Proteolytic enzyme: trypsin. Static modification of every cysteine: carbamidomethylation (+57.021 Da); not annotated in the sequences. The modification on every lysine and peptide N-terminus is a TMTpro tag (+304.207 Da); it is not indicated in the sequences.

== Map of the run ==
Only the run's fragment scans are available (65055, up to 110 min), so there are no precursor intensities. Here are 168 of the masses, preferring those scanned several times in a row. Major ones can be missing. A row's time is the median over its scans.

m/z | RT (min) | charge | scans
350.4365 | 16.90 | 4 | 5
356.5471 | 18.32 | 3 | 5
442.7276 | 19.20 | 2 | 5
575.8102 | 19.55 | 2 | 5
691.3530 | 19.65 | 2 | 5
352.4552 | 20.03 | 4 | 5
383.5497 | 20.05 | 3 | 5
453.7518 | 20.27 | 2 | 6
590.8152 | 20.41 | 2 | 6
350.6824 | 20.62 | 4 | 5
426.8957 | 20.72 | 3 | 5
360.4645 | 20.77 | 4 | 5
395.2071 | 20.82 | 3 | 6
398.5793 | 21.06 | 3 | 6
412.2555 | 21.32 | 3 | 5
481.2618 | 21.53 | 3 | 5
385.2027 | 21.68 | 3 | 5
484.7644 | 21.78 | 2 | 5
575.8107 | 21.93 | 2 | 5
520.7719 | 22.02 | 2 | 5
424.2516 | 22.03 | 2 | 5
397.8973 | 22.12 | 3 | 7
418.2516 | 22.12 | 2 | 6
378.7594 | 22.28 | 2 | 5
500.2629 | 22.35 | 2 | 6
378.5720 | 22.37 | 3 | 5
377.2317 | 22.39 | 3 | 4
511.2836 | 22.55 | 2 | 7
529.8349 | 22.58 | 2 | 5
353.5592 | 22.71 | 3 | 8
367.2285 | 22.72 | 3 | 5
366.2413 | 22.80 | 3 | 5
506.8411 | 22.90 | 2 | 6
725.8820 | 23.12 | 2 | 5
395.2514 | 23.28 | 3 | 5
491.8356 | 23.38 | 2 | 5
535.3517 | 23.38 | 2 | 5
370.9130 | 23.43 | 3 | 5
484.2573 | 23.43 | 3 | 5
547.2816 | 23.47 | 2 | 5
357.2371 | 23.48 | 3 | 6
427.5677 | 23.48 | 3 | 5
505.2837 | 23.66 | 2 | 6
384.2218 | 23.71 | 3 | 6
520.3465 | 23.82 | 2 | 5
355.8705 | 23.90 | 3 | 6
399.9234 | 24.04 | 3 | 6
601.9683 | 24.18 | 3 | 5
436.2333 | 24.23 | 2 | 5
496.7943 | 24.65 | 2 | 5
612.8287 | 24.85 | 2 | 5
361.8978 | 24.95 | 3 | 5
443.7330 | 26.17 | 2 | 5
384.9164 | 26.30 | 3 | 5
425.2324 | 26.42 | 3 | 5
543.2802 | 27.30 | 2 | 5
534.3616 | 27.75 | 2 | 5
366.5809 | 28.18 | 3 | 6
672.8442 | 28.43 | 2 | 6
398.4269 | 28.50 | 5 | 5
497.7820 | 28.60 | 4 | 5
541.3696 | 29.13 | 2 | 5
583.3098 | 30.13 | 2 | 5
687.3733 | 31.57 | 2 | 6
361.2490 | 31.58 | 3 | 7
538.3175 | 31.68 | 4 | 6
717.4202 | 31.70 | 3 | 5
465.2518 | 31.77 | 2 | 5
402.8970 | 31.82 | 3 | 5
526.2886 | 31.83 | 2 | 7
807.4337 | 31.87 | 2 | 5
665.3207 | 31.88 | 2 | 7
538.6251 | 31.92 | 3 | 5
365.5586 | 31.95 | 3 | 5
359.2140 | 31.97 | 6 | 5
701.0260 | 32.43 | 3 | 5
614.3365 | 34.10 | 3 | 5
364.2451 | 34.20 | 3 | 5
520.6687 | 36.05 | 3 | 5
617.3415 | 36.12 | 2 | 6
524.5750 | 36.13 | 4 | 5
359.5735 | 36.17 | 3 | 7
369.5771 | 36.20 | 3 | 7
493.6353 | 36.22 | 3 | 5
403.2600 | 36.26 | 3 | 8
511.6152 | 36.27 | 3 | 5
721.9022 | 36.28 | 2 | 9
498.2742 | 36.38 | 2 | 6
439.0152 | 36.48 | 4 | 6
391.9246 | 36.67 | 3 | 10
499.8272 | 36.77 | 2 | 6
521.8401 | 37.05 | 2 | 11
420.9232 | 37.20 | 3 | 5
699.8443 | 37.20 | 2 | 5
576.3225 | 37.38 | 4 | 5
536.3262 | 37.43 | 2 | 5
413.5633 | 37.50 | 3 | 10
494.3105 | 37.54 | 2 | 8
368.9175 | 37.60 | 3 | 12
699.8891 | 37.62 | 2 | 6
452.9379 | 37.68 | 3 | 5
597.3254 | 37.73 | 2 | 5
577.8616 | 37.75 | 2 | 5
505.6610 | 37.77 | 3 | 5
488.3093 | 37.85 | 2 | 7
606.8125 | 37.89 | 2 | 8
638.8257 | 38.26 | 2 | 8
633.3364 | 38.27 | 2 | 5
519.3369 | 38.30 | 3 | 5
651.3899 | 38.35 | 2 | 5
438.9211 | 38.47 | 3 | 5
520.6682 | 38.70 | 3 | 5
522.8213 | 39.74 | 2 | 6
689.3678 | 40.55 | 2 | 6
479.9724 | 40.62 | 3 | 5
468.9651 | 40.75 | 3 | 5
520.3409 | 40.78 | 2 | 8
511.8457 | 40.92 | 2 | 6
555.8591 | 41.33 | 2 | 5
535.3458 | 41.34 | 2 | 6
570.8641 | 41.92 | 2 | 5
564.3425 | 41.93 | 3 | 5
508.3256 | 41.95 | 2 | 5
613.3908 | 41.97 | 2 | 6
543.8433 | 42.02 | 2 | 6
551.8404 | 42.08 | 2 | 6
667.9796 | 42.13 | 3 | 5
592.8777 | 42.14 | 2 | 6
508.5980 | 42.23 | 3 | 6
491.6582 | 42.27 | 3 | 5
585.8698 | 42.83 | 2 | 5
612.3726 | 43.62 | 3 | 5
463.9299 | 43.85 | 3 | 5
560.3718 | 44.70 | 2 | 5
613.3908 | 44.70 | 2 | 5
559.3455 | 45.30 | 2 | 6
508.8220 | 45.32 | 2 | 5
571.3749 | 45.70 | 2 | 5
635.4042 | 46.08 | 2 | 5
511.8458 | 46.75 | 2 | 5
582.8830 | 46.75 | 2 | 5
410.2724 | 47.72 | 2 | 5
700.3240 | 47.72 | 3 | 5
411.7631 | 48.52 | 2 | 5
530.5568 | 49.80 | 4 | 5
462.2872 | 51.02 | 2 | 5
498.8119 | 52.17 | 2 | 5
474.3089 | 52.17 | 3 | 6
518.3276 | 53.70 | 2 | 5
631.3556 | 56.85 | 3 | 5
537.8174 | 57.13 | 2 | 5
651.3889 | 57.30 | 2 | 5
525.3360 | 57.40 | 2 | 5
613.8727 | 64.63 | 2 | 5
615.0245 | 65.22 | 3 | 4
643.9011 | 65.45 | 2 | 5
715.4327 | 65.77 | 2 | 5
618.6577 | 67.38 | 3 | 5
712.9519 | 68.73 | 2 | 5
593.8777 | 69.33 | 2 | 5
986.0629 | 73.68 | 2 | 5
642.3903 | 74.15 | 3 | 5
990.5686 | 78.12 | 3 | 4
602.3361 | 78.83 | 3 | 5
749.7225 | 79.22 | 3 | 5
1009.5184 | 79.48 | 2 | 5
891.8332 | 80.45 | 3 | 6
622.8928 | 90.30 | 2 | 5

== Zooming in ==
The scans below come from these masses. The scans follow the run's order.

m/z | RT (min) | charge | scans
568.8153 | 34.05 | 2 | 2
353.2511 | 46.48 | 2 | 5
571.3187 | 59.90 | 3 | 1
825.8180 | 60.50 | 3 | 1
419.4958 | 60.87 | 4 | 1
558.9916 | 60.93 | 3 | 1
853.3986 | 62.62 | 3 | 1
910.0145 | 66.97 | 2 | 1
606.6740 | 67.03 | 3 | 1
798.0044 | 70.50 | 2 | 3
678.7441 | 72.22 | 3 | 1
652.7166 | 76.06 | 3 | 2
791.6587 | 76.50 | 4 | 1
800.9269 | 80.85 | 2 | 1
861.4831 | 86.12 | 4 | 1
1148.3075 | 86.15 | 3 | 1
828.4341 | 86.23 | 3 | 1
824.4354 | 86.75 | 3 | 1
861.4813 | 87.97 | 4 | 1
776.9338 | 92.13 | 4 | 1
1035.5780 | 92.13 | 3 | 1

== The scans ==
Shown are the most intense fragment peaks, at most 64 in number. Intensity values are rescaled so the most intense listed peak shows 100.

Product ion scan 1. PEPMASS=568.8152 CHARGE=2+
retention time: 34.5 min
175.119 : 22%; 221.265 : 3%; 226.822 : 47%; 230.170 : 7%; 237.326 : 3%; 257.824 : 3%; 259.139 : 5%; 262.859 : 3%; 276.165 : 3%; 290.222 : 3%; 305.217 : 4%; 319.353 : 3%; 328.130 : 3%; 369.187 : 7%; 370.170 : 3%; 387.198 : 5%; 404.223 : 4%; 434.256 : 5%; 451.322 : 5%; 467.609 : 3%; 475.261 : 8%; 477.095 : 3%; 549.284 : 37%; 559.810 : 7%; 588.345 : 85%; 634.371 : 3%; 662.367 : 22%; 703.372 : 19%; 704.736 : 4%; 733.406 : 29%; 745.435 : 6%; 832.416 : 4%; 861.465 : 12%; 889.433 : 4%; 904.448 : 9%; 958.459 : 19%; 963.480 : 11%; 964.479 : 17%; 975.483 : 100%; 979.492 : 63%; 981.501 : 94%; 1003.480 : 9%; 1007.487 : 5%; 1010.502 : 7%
Match: EDLAQTR
Reliability: 99%
Ions assigned: 588.35: y(5), 549.28: b(2), 733.41: b(4), 662.37: b(3), 175.12: y(1), 703.37: y(6), 861.47: b(5), 475.26: y(4), 559.81: precursor-H2O++, 387.20: y(3)-NH3, 434.26: b(1), 259.14: y(2)-NH3, 404.22: y(3), 305.22: whole tag, 634.37: a(3), 276.17: y(2)

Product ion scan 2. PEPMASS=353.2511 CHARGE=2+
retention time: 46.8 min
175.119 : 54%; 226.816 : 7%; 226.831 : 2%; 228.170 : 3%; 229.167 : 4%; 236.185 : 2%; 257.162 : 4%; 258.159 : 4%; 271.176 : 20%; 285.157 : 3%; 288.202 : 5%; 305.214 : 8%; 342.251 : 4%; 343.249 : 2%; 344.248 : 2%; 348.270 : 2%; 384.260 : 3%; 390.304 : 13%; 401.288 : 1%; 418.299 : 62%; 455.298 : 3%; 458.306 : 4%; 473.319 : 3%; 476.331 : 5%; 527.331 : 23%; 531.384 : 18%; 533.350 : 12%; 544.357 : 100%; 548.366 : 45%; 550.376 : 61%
Match: unidentified

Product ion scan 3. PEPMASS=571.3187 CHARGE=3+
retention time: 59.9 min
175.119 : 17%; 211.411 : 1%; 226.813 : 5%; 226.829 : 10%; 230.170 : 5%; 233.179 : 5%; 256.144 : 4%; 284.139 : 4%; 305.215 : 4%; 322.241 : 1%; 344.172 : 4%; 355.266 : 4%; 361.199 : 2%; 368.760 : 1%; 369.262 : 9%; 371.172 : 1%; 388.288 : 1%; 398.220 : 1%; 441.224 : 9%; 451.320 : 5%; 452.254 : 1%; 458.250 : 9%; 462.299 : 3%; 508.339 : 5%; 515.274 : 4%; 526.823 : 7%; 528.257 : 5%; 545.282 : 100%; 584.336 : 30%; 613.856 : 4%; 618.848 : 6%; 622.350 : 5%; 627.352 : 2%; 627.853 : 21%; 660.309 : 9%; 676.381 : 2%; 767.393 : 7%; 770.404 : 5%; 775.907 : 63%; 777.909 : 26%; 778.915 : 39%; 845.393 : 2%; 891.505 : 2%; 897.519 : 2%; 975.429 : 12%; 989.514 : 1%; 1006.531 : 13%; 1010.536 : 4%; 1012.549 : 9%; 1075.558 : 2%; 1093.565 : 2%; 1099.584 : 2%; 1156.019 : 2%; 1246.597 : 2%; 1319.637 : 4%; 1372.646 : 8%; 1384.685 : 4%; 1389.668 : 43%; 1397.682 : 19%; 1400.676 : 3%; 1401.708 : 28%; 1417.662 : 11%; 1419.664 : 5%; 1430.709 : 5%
Match: KWEDSPWR
Reliability: 99%
Ions assigned: 545.28: y(4), 584.34: b(4)++, 627.85: b(5)++, 175.12: y(1), 975.43: y(7), 458.25: y(3), 441.22: y(3)-NH3, 660.31: y(5), 369.26: b(1)++, 526.82: b(3)++, 618.85: b(5)-H2O++, 528.26: y(4)-NH3, 305.22: whole tag, 344.17: y(2)-NH3, 462.30: b(2)++, 676.38: b(6)++, 361.20: y(2), 371.17: int. SPW

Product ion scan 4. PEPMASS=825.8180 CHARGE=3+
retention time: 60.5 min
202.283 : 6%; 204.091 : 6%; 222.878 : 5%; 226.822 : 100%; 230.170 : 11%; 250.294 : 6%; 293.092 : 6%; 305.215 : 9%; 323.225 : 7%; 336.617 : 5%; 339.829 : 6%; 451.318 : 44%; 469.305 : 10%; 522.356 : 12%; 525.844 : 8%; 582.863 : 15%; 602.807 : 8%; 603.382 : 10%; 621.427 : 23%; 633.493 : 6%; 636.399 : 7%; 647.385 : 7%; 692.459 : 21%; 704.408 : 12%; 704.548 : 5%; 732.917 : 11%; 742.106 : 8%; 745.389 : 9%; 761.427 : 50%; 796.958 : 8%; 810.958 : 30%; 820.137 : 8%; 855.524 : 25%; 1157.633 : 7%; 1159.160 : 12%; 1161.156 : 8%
Match: KAEINENGGVYAGLK
Reliability: 99%
Ions assigned: 761.43: b(9)++, 451.32: y(1), 810.96: b(10)++, 855.52: y(5), 621.43: y(3), 692.46: y(4), 582.86: b(5)++, 704.41: b(7)++, 732.92: b(8)++, 469.31: b(3)++, 305.22: whole tag, 820.14: precursor-NH3+++, 525.84: b(4)++, 647.39: b(6)++

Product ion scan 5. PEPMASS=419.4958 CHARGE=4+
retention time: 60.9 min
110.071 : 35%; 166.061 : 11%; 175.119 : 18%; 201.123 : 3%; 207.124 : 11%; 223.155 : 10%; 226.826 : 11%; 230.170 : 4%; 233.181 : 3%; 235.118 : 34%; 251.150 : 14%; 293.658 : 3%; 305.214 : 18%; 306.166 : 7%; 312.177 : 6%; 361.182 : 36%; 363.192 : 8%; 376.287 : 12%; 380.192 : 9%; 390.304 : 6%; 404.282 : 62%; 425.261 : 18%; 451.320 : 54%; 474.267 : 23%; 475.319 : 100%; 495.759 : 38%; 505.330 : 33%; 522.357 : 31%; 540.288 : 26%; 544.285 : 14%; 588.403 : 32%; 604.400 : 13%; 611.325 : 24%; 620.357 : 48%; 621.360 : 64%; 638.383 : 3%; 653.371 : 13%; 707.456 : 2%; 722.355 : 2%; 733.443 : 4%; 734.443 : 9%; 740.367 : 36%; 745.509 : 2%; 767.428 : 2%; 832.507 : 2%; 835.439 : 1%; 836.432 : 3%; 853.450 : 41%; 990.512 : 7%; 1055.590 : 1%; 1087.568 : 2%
Match: VALPHLEHLGER
Reliability: 99%
Ions assigned: 475.32: b(2), 404.28: b(1), 853.45: y(7), 495.76: y(8)++, 361.18: y(3), 740.37: y(6), 110.07: H immonium, 235.12: int. PH, 588.40: b(3), 611.33: y(5), 474.27: y(4), 175.12: y(1), 305.21: whole tag, 544.29: y(9)++, 251.15: int. HL, 376.29: a(1), 207.12: int. PH-CO, 223.16: int. HL-CO, 380.19: int. HLE, 363.19: y(9)+++, 990.51: y(8), 306.17: y(5)++, 836.43: y(7)-NH3, 722.36: y(6)-H2O, 1087.57: y(9), 835.44: y(7)-H2O

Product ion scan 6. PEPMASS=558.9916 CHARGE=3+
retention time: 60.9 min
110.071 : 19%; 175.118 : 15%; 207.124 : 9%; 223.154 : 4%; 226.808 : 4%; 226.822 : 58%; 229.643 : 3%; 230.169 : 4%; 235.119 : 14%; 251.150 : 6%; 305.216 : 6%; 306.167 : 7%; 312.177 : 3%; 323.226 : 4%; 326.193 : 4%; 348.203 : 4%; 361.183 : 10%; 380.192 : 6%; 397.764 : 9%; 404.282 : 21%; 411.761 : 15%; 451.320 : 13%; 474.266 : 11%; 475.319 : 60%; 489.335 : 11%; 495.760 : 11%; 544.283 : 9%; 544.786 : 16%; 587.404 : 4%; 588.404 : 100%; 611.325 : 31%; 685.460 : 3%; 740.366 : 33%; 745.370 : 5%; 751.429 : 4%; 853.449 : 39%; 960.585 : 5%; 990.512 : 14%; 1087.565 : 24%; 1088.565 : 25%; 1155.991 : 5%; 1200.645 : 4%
The same neutral mass as scan 5, in a different charge state and at about the same time. The peaks in common include scan 5's y(5), y(5)++, y(6), y(7), y(8), y(8)++, y(9) and y(9)++.
Match: VALPHLEHLGER
Reliability: 99%
Ions assigned: 588.40: b(3), 475.32: b(2), 853.45: y(7), 740.37: y(6), 611.33: y(5), 1088.57: y(9) isotope, 1087.57: y(9), 404.28: b(1), 110.07: H immonium, 175.12: y(1), 411.76: b(5)++, 990.51: y(8), 235.12: int. PH, 474.27: y(4), 495.76: y(8)++, 361.18: y(3), 207.12: int. PH-CO, 544.28: y(9)++, 306.17: y(5)++, 251.15: int. HL, 380.19: int. HLE, 305.22: whole tag, 348.20: int. LPH, 223.15: int. HL-CO, 1200.65: y(10), 685.46: b(4)

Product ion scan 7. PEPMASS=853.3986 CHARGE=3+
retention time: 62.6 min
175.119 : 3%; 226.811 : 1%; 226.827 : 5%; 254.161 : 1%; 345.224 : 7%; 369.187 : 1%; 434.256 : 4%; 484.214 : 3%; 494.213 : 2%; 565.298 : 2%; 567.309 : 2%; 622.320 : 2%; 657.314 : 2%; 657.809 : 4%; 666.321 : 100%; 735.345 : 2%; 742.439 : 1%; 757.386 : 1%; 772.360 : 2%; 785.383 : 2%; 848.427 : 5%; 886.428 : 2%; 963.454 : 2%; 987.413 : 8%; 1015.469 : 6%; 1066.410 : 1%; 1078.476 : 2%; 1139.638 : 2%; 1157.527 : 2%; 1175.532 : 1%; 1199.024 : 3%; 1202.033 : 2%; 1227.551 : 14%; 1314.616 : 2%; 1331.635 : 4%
Match: EMGYTEPDPRDDLSGMDVAR
Reliability: 99%
Ions assigned: 666.32: y(12)++, 1227.55: b(8), 345.22: y(3), 1015.47: b(6), 848.43: y(8), 434.26: b(1), 1331.64: y(12), 657.81: y(12)-NH3++, 484.21: int. DPRD, 175.12: y(1), 963.45: y(9), 622.32: b(3), 1078.48: y(10), 785.38: b(4), 886.43: b(5), 735.35: y(7), 772.36: y(14)++, 657.31: y(12)-H2O++, 565.30: b(2), 1314.62: y(12)-NH3, 757.39: a(4), 254.16: int. PR, 369.19: int. DPR

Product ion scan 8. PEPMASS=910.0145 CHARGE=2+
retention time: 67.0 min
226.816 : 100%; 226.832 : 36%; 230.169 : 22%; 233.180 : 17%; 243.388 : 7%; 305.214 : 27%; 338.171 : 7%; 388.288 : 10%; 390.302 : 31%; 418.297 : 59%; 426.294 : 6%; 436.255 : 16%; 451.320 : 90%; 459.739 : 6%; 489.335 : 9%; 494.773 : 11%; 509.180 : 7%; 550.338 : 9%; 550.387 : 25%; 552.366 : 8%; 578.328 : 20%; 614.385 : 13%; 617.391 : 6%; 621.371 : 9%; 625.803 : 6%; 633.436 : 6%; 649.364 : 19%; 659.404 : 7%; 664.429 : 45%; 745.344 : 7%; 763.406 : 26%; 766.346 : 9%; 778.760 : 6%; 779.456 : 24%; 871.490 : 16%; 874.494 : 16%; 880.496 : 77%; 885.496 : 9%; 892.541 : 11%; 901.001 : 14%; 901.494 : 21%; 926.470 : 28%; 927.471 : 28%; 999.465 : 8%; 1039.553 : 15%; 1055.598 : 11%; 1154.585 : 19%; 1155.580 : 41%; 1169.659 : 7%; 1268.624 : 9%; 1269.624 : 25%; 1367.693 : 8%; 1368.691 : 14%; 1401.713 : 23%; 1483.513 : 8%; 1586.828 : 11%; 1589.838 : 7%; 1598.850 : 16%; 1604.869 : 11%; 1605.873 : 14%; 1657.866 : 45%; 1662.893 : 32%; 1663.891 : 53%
Match: LCANYIDNVK via the M+1 peak
Reliability: 90%
Ions assigned: 451.32: y(1), 418.30: b(1), 664.43: y(3), 1155.58: b(7) isotope, 390.30: a(1), 927.47: b(5) isotope, 926.47: b(5), 305.21: whole tag, 763.41: b(4), 1269.62: b(8) isotope, 550.39: y(2), 779.46: y(4), 578.33: b(2), 649.36: b(3), 1154.59: b(7), 1039.55: b(6), 1368.69: b(9) isotope, 892.54: y(5), 1055.60: y(6), 550.34: a(2), 1268.62: b(8), 621.37: a(3), 1367.69: b(9), 509.18: int. CANY

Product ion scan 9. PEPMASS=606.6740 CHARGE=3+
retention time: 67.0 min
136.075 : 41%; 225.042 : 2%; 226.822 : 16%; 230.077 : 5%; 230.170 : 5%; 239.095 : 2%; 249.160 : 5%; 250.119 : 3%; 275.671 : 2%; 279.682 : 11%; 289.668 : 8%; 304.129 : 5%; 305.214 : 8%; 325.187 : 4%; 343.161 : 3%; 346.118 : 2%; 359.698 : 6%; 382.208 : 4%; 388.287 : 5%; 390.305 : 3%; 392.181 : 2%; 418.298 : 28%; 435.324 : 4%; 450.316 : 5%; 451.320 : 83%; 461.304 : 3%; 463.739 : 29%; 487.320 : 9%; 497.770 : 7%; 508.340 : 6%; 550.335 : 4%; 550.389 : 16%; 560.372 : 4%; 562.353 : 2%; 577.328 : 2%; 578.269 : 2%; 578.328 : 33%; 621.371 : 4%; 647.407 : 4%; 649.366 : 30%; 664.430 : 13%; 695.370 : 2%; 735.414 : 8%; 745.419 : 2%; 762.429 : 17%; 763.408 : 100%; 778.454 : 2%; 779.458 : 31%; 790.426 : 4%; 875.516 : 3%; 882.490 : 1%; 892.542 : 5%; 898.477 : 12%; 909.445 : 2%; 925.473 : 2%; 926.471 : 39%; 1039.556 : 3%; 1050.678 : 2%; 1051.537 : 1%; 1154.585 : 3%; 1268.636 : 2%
Match: LCANYIDNVK
Reliability: 99%
Ions assigned: 763.41: b(4), 451.32: y(1), 136.08: Y immonium, 926.47: b(5), 578.33: b(2), 779.46: y(4), 649.37: b(3), 418.30: b(1), 762.43: y(4)-NH3, 550.39: y(2), 664.43: y(3), 898.48: a(5), 305.21: whole tag, 735.41: a(4), 892.54: y(5), 230.08: int. DN, 621.37: a(3), 550.34: a(2), 647.41: y(3)-NH3, 875.52: y(5)-NH3, 1039.56: b(6), 1154.59: b(7), 343.16: int. IDN, 390.31: a(1), 346.12: int. CAN, 392.18: int. YID, 909.45: b(5)-NH3, 1268.64: b(8)

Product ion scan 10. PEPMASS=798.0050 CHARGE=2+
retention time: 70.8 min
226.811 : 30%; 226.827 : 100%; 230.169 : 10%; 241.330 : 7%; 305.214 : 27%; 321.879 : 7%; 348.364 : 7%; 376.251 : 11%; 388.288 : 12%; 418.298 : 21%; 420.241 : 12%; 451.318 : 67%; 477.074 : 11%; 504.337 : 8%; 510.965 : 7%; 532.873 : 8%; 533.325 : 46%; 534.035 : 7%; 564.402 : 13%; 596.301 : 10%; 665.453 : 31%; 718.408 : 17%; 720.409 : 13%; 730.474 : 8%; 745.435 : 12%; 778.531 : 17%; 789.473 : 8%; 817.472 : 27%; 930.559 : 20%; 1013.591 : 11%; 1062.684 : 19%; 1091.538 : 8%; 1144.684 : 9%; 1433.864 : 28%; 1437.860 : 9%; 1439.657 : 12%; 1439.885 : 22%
Match: IN(deam)GQVITIK
Reliability: 99%
Ions assigned: 451.32: y(1), 533.33: b(2), 665.45: y(3), 817.47: b(5), 305.21: whole tag, 418.30: b(1), 930.56: b(6), 1062.68: y(7), 778.53: y(4), 718.41: b(4), 564.40: y(2), 1013.59: b(7)-H2O, 1144.68: b(8), 789.47: a(5)

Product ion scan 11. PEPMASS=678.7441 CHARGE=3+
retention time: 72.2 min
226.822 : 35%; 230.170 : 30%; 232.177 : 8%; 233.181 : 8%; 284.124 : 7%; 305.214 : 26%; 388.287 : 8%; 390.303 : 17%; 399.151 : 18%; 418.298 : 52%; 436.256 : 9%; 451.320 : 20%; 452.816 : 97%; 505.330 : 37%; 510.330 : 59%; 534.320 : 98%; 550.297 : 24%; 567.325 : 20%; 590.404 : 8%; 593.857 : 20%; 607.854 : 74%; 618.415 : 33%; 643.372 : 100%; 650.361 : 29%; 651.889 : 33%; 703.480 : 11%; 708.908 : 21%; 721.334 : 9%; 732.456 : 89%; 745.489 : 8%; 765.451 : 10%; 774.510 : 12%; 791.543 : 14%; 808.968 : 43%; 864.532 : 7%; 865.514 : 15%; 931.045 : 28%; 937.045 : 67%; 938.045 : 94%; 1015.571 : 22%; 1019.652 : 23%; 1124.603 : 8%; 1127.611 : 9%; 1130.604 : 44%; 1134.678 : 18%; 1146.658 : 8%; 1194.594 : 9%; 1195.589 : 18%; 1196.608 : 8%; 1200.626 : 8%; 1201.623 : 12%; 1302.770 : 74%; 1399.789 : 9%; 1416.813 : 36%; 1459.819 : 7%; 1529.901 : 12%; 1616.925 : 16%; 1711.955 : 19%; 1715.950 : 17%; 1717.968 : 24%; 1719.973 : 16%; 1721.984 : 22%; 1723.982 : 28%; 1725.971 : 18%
Match: LSINPADDIALKR
Reliability: 99%
Ions assigned: 643.37: y(9)-NH3++, 452.82: y(5)++, 732.46: b(4), 1302.77: y(9), 510.33: y(6)++, 418.30: b(1), 1130.60: b(8), 808.97: y(12)++, 505.33: b(2), 1416.81: y(10), 651.89: y(9)++, 618.42: b(3), 305.21: whole tag, 1019.65: y(6), 1015.57: b(7), 708.91: y(10)++, 1134.68: y(7), 399.15: int. PADD, 390.30: a(1), 1616.93: y(12), 791.54: y(4), 774.51: y(4)-NH3, 1529.90: y(11), 703.48: y(3)-NH3, 765.45: y(11)++, 1399.79: y(10)-NH3, 284.12: int. PAD

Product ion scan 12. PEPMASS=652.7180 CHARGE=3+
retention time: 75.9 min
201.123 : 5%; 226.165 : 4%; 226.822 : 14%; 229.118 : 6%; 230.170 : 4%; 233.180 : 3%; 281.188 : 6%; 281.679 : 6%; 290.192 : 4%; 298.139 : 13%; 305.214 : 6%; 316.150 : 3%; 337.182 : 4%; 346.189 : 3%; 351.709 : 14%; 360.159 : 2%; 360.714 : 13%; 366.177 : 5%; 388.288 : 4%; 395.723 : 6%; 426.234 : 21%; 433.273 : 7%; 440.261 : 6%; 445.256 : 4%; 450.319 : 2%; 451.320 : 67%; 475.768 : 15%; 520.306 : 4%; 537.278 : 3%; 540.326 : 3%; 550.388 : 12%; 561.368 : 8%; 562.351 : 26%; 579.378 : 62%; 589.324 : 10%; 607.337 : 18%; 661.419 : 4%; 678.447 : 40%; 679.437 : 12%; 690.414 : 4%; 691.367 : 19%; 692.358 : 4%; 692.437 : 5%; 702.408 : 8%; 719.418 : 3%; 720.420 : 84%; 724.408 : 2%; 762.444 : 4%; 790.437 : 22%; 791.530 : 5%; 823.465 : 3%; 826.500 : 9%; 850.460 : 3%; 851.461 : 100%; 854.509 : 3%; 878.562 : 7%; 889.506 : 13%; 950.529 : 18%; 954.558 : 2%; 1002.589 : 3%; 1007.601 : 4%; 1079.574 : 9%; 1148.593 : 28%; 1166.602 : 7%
Match: NAGSGVVLQFEVK
Reliability: 99%
Ions assigned: 451.32: y(1), 790.44: b(6), 691.37: b(5), 889.51: b(7), 550.39: y(2), 679.44: y(3), 826.50: y(4), 305.21: whole tag, 226.17: y(1)++, 762.44: a(6), 661.42: y(3)-H2O, 1002.59: b(8), 954.56: y(5)

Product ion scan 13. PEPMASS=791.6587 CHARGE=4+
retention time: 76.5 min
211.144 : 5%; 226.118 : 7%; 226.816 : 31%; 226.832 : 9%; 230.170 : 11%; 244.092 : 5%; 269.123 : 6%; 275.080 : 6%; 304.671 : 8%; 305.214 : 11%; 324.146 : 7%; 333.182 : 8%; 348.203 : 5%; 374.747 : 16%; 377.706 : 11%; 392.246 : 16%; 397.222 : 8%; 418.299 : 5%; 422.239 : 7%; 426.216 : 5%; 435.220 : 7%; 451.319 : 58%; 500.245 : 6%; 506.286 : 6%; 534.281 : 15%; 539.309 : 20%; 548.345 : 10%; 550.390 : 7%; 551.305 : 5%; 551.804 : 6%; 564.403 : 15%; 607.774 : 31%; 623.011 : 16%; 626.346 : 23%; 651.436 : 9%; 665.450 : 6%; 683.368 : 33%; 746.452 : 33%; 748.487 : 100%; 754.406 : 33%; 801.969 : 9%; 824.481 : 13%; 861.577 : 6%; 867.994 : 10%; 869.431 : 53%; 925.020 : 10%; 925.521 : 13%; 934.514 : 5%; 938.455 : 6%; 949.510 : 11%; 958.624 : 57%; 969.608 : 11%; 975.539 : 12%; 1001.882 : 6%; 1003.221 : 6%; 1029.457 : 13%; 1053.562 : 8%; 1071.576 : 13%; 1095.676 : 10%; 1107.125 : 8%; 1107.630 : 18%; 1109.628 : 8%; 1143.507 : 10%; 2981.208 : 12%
Match: SFSGADCNATNNEPIWHPIPSIK
Reliability: 99%
Ions assigned: 748.49: y(4), 451.32: y(1), 958.62: y(6), 869.43: b(6), 746.45: y(10)++, 683.37: b(4), 754.41: b(5), 626.35: b(3), 539.31: b(2), 392.25: b(1), 374.75: y(4)++, 534.28: int. PIWH, 564.40: y(2), 1029.46: b(7), 925.52: y(13)++ isotope, 975.54: y(14)++, 305.21: whole tag, 1143.51: b(8), 548.35: y(7)++, 925.02: y(13)++, 867.99: y(12)++, 1095.68: y(7), 651.44: y(3), 801.97: y(11)-H2O++, 397.22: int. PIW, 324.15: int. WH, 861.58: y(5), 275.08: int. CN, 348.20: int. HPI, 211.14: int. PI, 244.09: int. NE

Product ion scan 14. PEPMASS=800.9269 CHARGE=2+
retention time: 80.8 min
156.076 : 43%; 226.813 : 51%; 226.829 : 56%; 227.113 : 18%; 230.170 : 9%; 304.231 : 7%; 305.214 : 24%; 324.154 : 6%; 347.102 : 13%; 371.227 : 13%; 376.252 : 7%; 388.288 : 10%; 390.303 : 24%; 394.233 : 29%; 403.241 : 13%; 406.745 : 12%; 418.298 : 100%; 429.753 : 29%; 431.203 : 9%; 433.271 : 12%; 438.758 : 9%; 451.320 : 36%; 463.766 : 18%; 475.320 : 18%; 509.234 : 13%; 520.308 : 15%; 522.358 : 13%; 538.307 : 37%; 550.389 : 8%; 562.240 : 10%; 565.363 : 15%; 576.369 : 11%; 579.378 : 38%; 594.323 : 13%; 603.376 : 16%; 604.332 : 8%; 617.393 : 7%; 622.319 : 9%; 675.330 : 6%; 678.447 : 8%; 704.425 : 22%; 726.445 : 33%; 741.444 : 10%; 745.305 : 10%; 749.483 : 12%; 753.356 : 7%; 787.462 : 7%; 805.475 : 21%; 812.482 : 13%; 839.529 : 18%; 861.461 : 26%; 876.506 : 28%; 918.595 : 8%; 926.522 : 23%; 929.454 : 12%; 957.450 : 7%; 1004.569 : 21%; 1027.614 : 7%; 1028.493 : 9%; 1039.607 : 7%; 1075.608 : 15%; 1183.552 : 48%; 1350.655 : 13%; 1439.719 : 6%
Match: LPPEANLMGFAH
Reliability: 99%
Ions assigned: 418.30: b(1), 1183.55: y(11), 156.08: y(1), 305.21: whole tag, 390.30: a(1), 926.52: b(6), 227.11: y(2), 812.48: b(5), 509.23: int. PPEAN, 562.24: y(5), 741.44: b(4), 431.20: y(4), 622.32: int. PPEANL, 1039.61: b(7), 675.33: y(6), 324.15: int. PPE

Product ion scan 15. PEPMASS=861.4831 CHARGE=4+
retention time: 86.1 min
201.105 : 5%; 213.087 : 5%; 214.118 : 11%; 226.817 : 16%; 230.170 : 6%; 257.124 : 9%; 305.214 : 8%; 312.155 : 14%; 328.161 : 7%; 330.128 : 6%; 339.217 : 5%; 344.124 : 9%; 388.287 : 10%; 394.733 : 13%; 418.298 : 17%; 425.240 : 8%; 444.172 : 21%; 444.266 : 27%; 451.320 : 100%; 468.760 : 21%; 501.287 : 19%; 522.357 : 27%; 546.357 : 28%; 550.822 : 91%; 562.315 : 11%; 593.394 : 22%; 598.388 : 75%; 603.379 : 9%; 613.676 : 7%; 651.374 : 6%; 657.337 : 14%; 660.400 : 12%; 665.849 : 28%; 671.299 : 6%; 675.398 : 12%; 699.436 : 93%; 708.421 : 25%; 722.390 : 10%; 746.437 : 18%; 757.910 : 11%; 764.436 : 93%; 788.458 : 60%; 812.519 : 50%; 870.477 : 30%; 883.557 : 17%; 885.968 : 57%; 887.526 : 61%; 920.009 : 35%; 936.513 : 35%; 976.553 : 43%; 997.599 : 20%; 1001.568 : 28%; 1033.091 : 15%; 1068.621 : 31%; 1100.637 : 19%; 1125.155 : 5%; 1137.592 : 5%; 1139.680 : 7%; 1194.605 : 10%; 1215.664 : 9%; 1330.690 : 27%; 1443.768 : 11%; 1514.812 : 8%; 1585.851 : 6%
Match: GAELAN(deam)SFKPDVIIALGGGSPMDAAK
Reliability: 95%
Ions assigned: 451.32: y(1), 764.44: b(9)++, 976.55: b(13)++, 920.01: b(12)++, 936.51: y(6), 1068.62: b(15)++, 870.48: b(11)++, 522.36: y(2), 708.42: y(4), 593.39: y(3), 468.76: y(6)++, 746.44: b(5), 1033.09: b(14)++, 312.16: int. PDV, 675.40: b(4), 562.32: b(3), 1194.61: y(10), 305.21: whole tag, 425.24: int. PDVI, 1125.16: b(16)++, 1137.59: y(9)

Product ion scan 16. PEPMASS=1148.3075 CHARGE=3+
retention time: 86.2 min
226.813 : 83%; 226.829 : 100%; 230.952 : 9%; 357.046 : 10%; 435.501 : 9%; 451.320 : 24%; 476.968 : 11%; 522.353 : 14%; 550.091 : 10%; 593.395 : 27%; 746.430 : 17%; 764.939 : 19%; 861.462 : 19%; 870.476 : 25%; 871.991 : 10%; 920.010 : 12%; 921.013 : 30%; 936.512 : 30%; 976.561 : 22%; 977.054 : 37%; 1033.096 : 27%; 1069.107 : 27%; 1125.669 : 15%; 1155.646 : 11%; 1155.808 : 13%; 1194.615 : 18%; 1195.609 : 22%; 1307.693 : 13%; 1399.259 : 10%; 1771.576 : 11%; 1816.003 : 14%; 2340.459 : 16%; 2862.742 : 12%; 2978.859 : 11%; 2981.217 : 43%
Same neutral mass as scan 15, at another charge and at about the same time. Shared peaks include scan 15's b(12)++, b(13)++, b(14)++, y(1), y(2), y(3), y(6) and y(10).
Match: GAELAN(deam)SFKPDVIIALGGGSPMDAAK
Reliability: 90%
Ions assigned: 936.51: y(6), 1033.10: b(14)++, 593.40: y(3), 870.48: b(11)++, 451.32: y(1), 976.56: b(13)++, 1195.61: y(10) isotope, 861.46: b(6), 1194.62: y(10), 746.43: b(5), 522.35: y(2), 1307.69: y(11), 920.01: b(12)++

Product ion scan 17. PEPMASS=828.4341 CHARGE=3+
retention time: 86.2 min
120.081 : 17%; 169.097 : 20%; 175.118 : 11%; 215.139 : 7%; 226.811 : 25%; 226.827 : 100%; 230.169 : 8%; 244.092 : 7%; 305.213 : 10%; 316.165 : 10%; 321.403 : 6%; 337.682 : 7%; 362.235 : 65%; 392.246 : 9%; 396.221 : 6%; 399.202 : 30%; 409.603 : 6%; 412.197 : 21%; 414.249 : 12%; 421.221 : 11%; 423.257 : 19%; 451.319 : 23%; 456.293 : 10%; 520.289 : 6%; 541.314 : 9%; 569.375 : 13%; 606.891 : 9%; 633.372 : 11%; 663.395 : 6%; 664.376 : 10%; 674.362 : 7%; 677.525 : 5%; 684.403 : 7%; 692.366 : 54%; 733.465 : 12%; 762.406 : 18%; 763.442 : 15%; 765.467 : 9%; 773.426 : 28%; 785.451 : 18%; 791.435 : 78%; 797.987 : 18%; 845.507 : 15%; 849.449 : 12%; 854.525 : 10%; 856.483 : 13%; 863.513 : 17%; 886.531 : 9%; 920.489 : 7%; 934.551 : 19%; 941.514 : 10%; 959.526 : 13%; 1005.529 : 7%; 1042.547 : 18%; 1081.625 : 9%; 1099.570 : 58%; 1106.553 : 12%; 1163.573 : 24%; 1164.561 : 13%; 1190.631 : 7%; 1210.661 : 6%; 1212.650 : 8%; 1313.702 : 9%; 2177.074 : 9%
Match: GW(ox)QVPAFTLGGEATDIVVM(ox)R
Reliability: 75%
Alternative assignments: anything else - 25%
Ions assigned: 791.44: b(4), 362.24: b(1), 1099.57: y(11)-CH4SO, 692.37: b(3), 773.43: b(4)-H2O, 1163.57: y(11), 785.45: y(7)-CH4SO, 1042.55: y(10)-CH4SO, 120.08: F immonium, 763.44: a(4), 959.53: b(6), 856.48: y(8)-CH4SO, 569.38: y(5)-CH4SO, 849.45: y(7), 1106.55: y(10), 175.12: y(1), 421.22: y(3), 633.37: y(5), 456.29: y(4)-CH4SO, 941.51: b(6)-H2O, 305.21: whole tag, 316.17: int. PAF, 664.38: a(3), 1313.70: y(13)-CH4SO, 1212.65: y(12)-CH4SO, 244.09: int. GGE, 920.49: y(8), 674.36: b(3)-H2O, 684.40: y(6)-CH4SO, 520.29: y(4), 396.22: int. QVPA

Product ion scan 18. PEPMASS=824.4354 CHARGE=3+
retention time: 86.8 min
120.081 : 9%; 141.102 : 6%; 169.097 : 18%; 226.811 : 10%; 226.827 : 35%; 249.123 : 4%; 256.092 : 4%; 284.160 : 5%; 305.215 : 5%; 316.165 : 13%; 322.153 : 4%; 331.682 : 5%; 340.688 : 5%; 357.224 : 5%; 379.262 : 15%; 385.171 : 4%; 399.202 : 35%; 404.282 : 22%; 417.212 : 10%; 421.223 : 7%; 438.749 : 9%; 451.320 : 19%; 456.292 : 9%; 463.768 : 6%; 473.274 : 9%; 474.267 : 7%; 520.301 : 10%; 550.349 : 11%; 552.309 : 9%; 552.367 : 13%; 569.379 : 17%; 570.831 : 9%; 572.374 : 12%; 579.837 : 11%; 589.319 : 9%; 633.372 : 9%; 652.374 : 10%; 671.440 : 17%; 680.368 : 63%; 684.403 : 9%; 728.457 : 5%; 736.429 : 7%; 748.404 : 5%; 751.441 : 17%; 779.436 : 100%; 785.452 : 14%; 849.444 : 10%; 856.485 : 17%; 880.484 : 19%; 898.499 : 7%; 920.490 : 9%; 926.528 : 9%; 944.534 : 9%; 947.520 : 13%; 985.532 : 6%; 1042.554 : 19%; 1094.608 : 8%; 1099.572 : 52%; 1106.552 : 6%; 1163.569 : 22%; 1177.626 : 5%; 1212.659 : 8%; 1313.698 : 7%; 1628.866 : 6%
Match: GW(kyn)QVPAFTLGGEATDIVVM(ox)R
Reliability: 90%
Ions assigned: 779.44: b(4), 680.37: b(3), 1099.57: y(11)-CH4SO, 1163.57: y(11), 1042.55: y(10)-CH4SO, 751.44: a(4), 856.49: y(8)-CH4SO, 569.38: y(5)-CH4SO, 785.45: y(7)-CH4SO, 316.17: int. PAF, 947.52: b(6), 849.44: y(7), 417.21: int. PAFT, 520.30: y(4), 652.37: a(3), 684.40: y(6)-CH4SO, 920.49: y(8), 120.08: F immonium, 552.31: b(2), 456.29: y(4)-CH4SO, 633.37: y(5), 1094.61: b(7), 1212.66: y(12)-CH4SO, 1313.70: y(13)-CH4SO, 421.22: y(3), 1106.55: y(10), 1628.87: y(16)-CH4SO, 985.53: y(9)-CH4SO, 1177.63: b(8)-H2O, 305.22: whole tag, 748.40: y(6), 357.22: y(3)-CH4SO, 322.15: y(2)

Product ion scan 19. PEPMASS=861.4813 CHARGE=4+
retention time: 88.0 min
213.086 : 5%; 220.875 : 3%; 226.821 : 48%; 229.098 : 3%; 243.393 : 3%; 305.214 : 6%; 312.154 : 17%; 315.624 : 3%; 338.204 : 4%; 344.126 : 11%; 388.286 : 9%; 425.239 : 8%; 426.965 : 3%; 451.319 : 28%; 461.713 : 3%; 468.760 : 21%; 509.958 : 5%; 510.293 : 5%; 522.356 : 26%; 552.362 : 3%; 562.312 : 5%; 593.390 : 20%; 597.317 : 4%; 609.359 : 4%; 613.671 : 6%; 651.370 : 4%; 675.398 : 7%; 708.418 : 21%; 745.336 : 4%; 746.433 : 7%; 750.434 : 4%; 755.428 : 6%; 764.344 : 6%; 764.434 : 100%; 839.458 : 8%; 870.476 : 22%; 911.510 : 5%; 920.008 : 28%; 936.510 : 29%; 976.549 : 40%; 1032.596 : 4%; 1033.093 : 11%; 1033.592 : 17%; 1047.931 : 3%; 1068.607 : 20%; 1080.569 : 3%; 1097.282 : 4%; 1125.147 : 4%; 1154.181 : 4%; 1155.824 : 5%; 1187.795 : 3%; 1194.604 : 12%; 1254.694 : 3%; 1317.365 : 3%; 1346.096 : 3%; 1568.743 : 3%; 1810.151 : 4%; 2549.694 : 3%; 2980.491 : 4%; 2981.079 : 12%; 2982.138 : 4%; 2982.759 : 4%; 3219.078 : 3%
Same neutral mass as scan 16, at another charge, but 2 min later. Shared peaks include that scan's b(12)++, b(13)++, b(14)++, y(1), y(2), y(3), y(6) and y(10).
Match: GAELAN(deam)SFKPDVIIALGGGSPMDAAK
Reliability: 95%
Ions assigned: 764.43: b(9)++, 976.55: b(13)++, 936.51: y(6), 920.01: b(12)++, 451.32: y(1), 522.36: y(2), 870.48: b(11)++, 468.76: y(6)++, 708.42: y(4), 1068.61: b(15)++, 593.39: y(3), 312.15: int. PDV, 1033.59: b(14)++ isotope, 1194.60: y(10), 344.13: int. PMD, 1033.09: b(14)++, 425.24: int. PDVI, 839.46: y(5), 746.43: b(5), 675.40: b(4), 305.21: whole tag, 755.43: b(9)-H2O++, 213.09: int. PD, 562.31: b(3), 1125.15: b(16)++, 609.36: int. PDVIIA, 1080.57: y(8), 229.10: int. PM

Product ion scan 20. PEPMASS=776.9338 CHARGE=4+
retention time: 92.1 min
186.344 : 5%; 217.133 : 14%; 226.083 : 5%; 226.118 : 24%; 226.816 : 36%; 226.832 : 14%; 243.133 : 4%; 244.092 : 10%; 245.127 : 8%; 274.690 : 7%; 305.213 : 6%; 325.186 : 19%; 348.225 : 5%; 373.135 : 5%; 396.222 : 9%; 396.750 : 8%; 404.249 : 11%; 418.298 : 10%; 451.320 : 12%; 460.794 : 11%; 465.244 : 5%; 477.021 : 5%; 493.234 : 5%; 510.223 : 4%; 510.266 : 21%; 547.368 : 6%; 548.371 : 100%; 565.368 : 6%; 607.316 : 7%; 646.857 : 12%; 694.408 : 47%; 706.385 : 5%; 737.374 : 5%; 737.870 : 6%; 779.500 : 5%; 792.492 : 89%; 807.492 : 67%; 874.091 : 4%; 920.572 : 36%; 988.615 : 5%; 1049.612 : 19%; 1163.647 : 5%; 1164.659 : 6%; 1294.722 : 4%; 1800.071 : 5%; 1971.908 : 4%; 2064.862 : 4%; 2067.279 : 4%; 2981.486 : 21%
Match: IFEIIENESEVPQVANPVPFPK
Reliability: 99%
Ions assigned: 548.37: y(2), 792.49: y(4), 807.49: b(4), 694.41: b(3), 920.57: b(5), 226.12: int. PQ, 510.27: int. PQVAN, 1049.61: b(6), 325.19: int. VPQ, 217.13: int. PF-CO, 451.32: y(1), 244.09: int. EN, 418.30: b(1), 396.22: int. PQVA, 245.13: int. PF, 396.75: y(4)++, 274.69: y(2)++, 607.32: int. PQVANP, 565.37: b(2), 305.21: whole tag, 226.08: int. EN-H2O, 988.62: y(6), 348.23: y(3)++, 373.14: int. ENE, 779.50: a(4), 243.13: int. EI

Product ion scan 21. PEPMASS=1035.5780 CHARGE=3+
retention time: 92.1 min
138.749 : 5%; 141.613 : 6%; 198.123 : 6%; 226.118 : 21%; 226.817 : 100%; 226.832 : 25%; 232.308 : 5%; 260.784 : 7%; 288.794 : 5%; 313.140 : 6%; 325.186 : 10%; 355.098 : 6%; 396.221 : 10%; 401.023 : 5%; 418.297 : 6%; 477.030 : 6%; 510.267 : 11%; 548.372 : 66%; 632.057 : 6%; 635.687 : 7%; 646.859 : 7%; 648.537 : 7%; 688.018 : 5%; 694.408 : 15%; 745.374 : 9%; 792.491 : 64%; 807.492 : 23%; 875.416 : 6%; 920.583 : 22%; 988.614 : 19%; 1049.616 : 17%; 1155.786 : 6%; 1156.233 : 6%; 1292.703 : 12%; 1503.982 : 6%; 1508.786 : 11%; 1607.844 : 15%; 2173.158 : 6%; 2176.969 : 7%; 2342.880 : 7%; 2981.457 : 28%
The same neutral mass as scan 20, in a different charge state and at about the same time. The peaks in common include scan 20's b(1), b(3), b(4), b(5), b(6), y(2), y(4) and y(6).
Match: IFEIIENESEVPQVANPVPFPK
Reliability: 99%
Ions assigned: 548.37: y(2), 792.49: y(4), 807.49: b(4), 920.58: b(5), 226.12: int. PQ, 988.61: y(6), 1049.62: b(6), 694.41: b(3), 1607.84: b(11), 1292.70: b(8), 510.27: int. PQVAN, 1508.79: b(10), 325.19: int. VPQ, 396.22: int. PQVA, 418.30: b(1), 198.12: int. PQ-CO

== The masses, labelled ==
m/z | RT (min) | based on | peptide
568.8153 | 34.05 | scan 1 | EDLAQTR
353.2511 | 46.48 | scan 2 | not assigned
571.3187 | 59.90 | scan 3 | KWEDSPWR
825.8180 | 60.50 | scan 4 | KAEINENGGVYAGLK
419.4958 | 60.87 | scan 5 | VALPHLEHLGER
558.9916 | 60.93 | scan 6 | VALPHLEHLGER
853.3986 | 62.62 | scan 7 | EMGYTEPDPRDDLSGMDVAR
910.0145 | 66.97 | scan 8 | LCANYIDNVK via the M+1 peak
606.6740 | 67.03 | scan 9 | LCANYIDNVK
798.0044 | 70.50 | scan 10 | IN(deam)GQVITIK
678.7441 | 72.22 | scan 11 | LSINPADDIALKR
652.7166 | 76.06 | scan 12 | NAGSGVVLQFEVK
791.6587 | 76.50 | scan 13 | SFSGADCNATNNEPIWHPIPSIK
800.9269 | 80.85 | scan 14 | LPPEANLMGFAH
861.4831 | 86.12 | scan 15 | GAELAN(deam)SFKPDVIIALGGGSPMDAAK
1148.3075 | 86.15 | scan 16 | GAELAN(deam)SFKPDVIIALGGGSPMDAAK
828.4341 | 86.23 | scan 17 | GW(ox)QVPAFTLGGEATDIVVM(ox)R (uncertain)
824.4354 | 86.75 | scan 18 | GW(kyn)QVPAFTLGGEATDIVVM(ox)R
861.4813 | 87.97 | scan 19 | GAELAN(deam)SFKPDVIIALGGGSPMDAAK
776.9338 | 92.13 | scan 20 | IFEIIENESEVPQVANPVPFPK
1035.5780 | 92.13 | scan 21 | IFEIIENESEVPQVANPVPFPK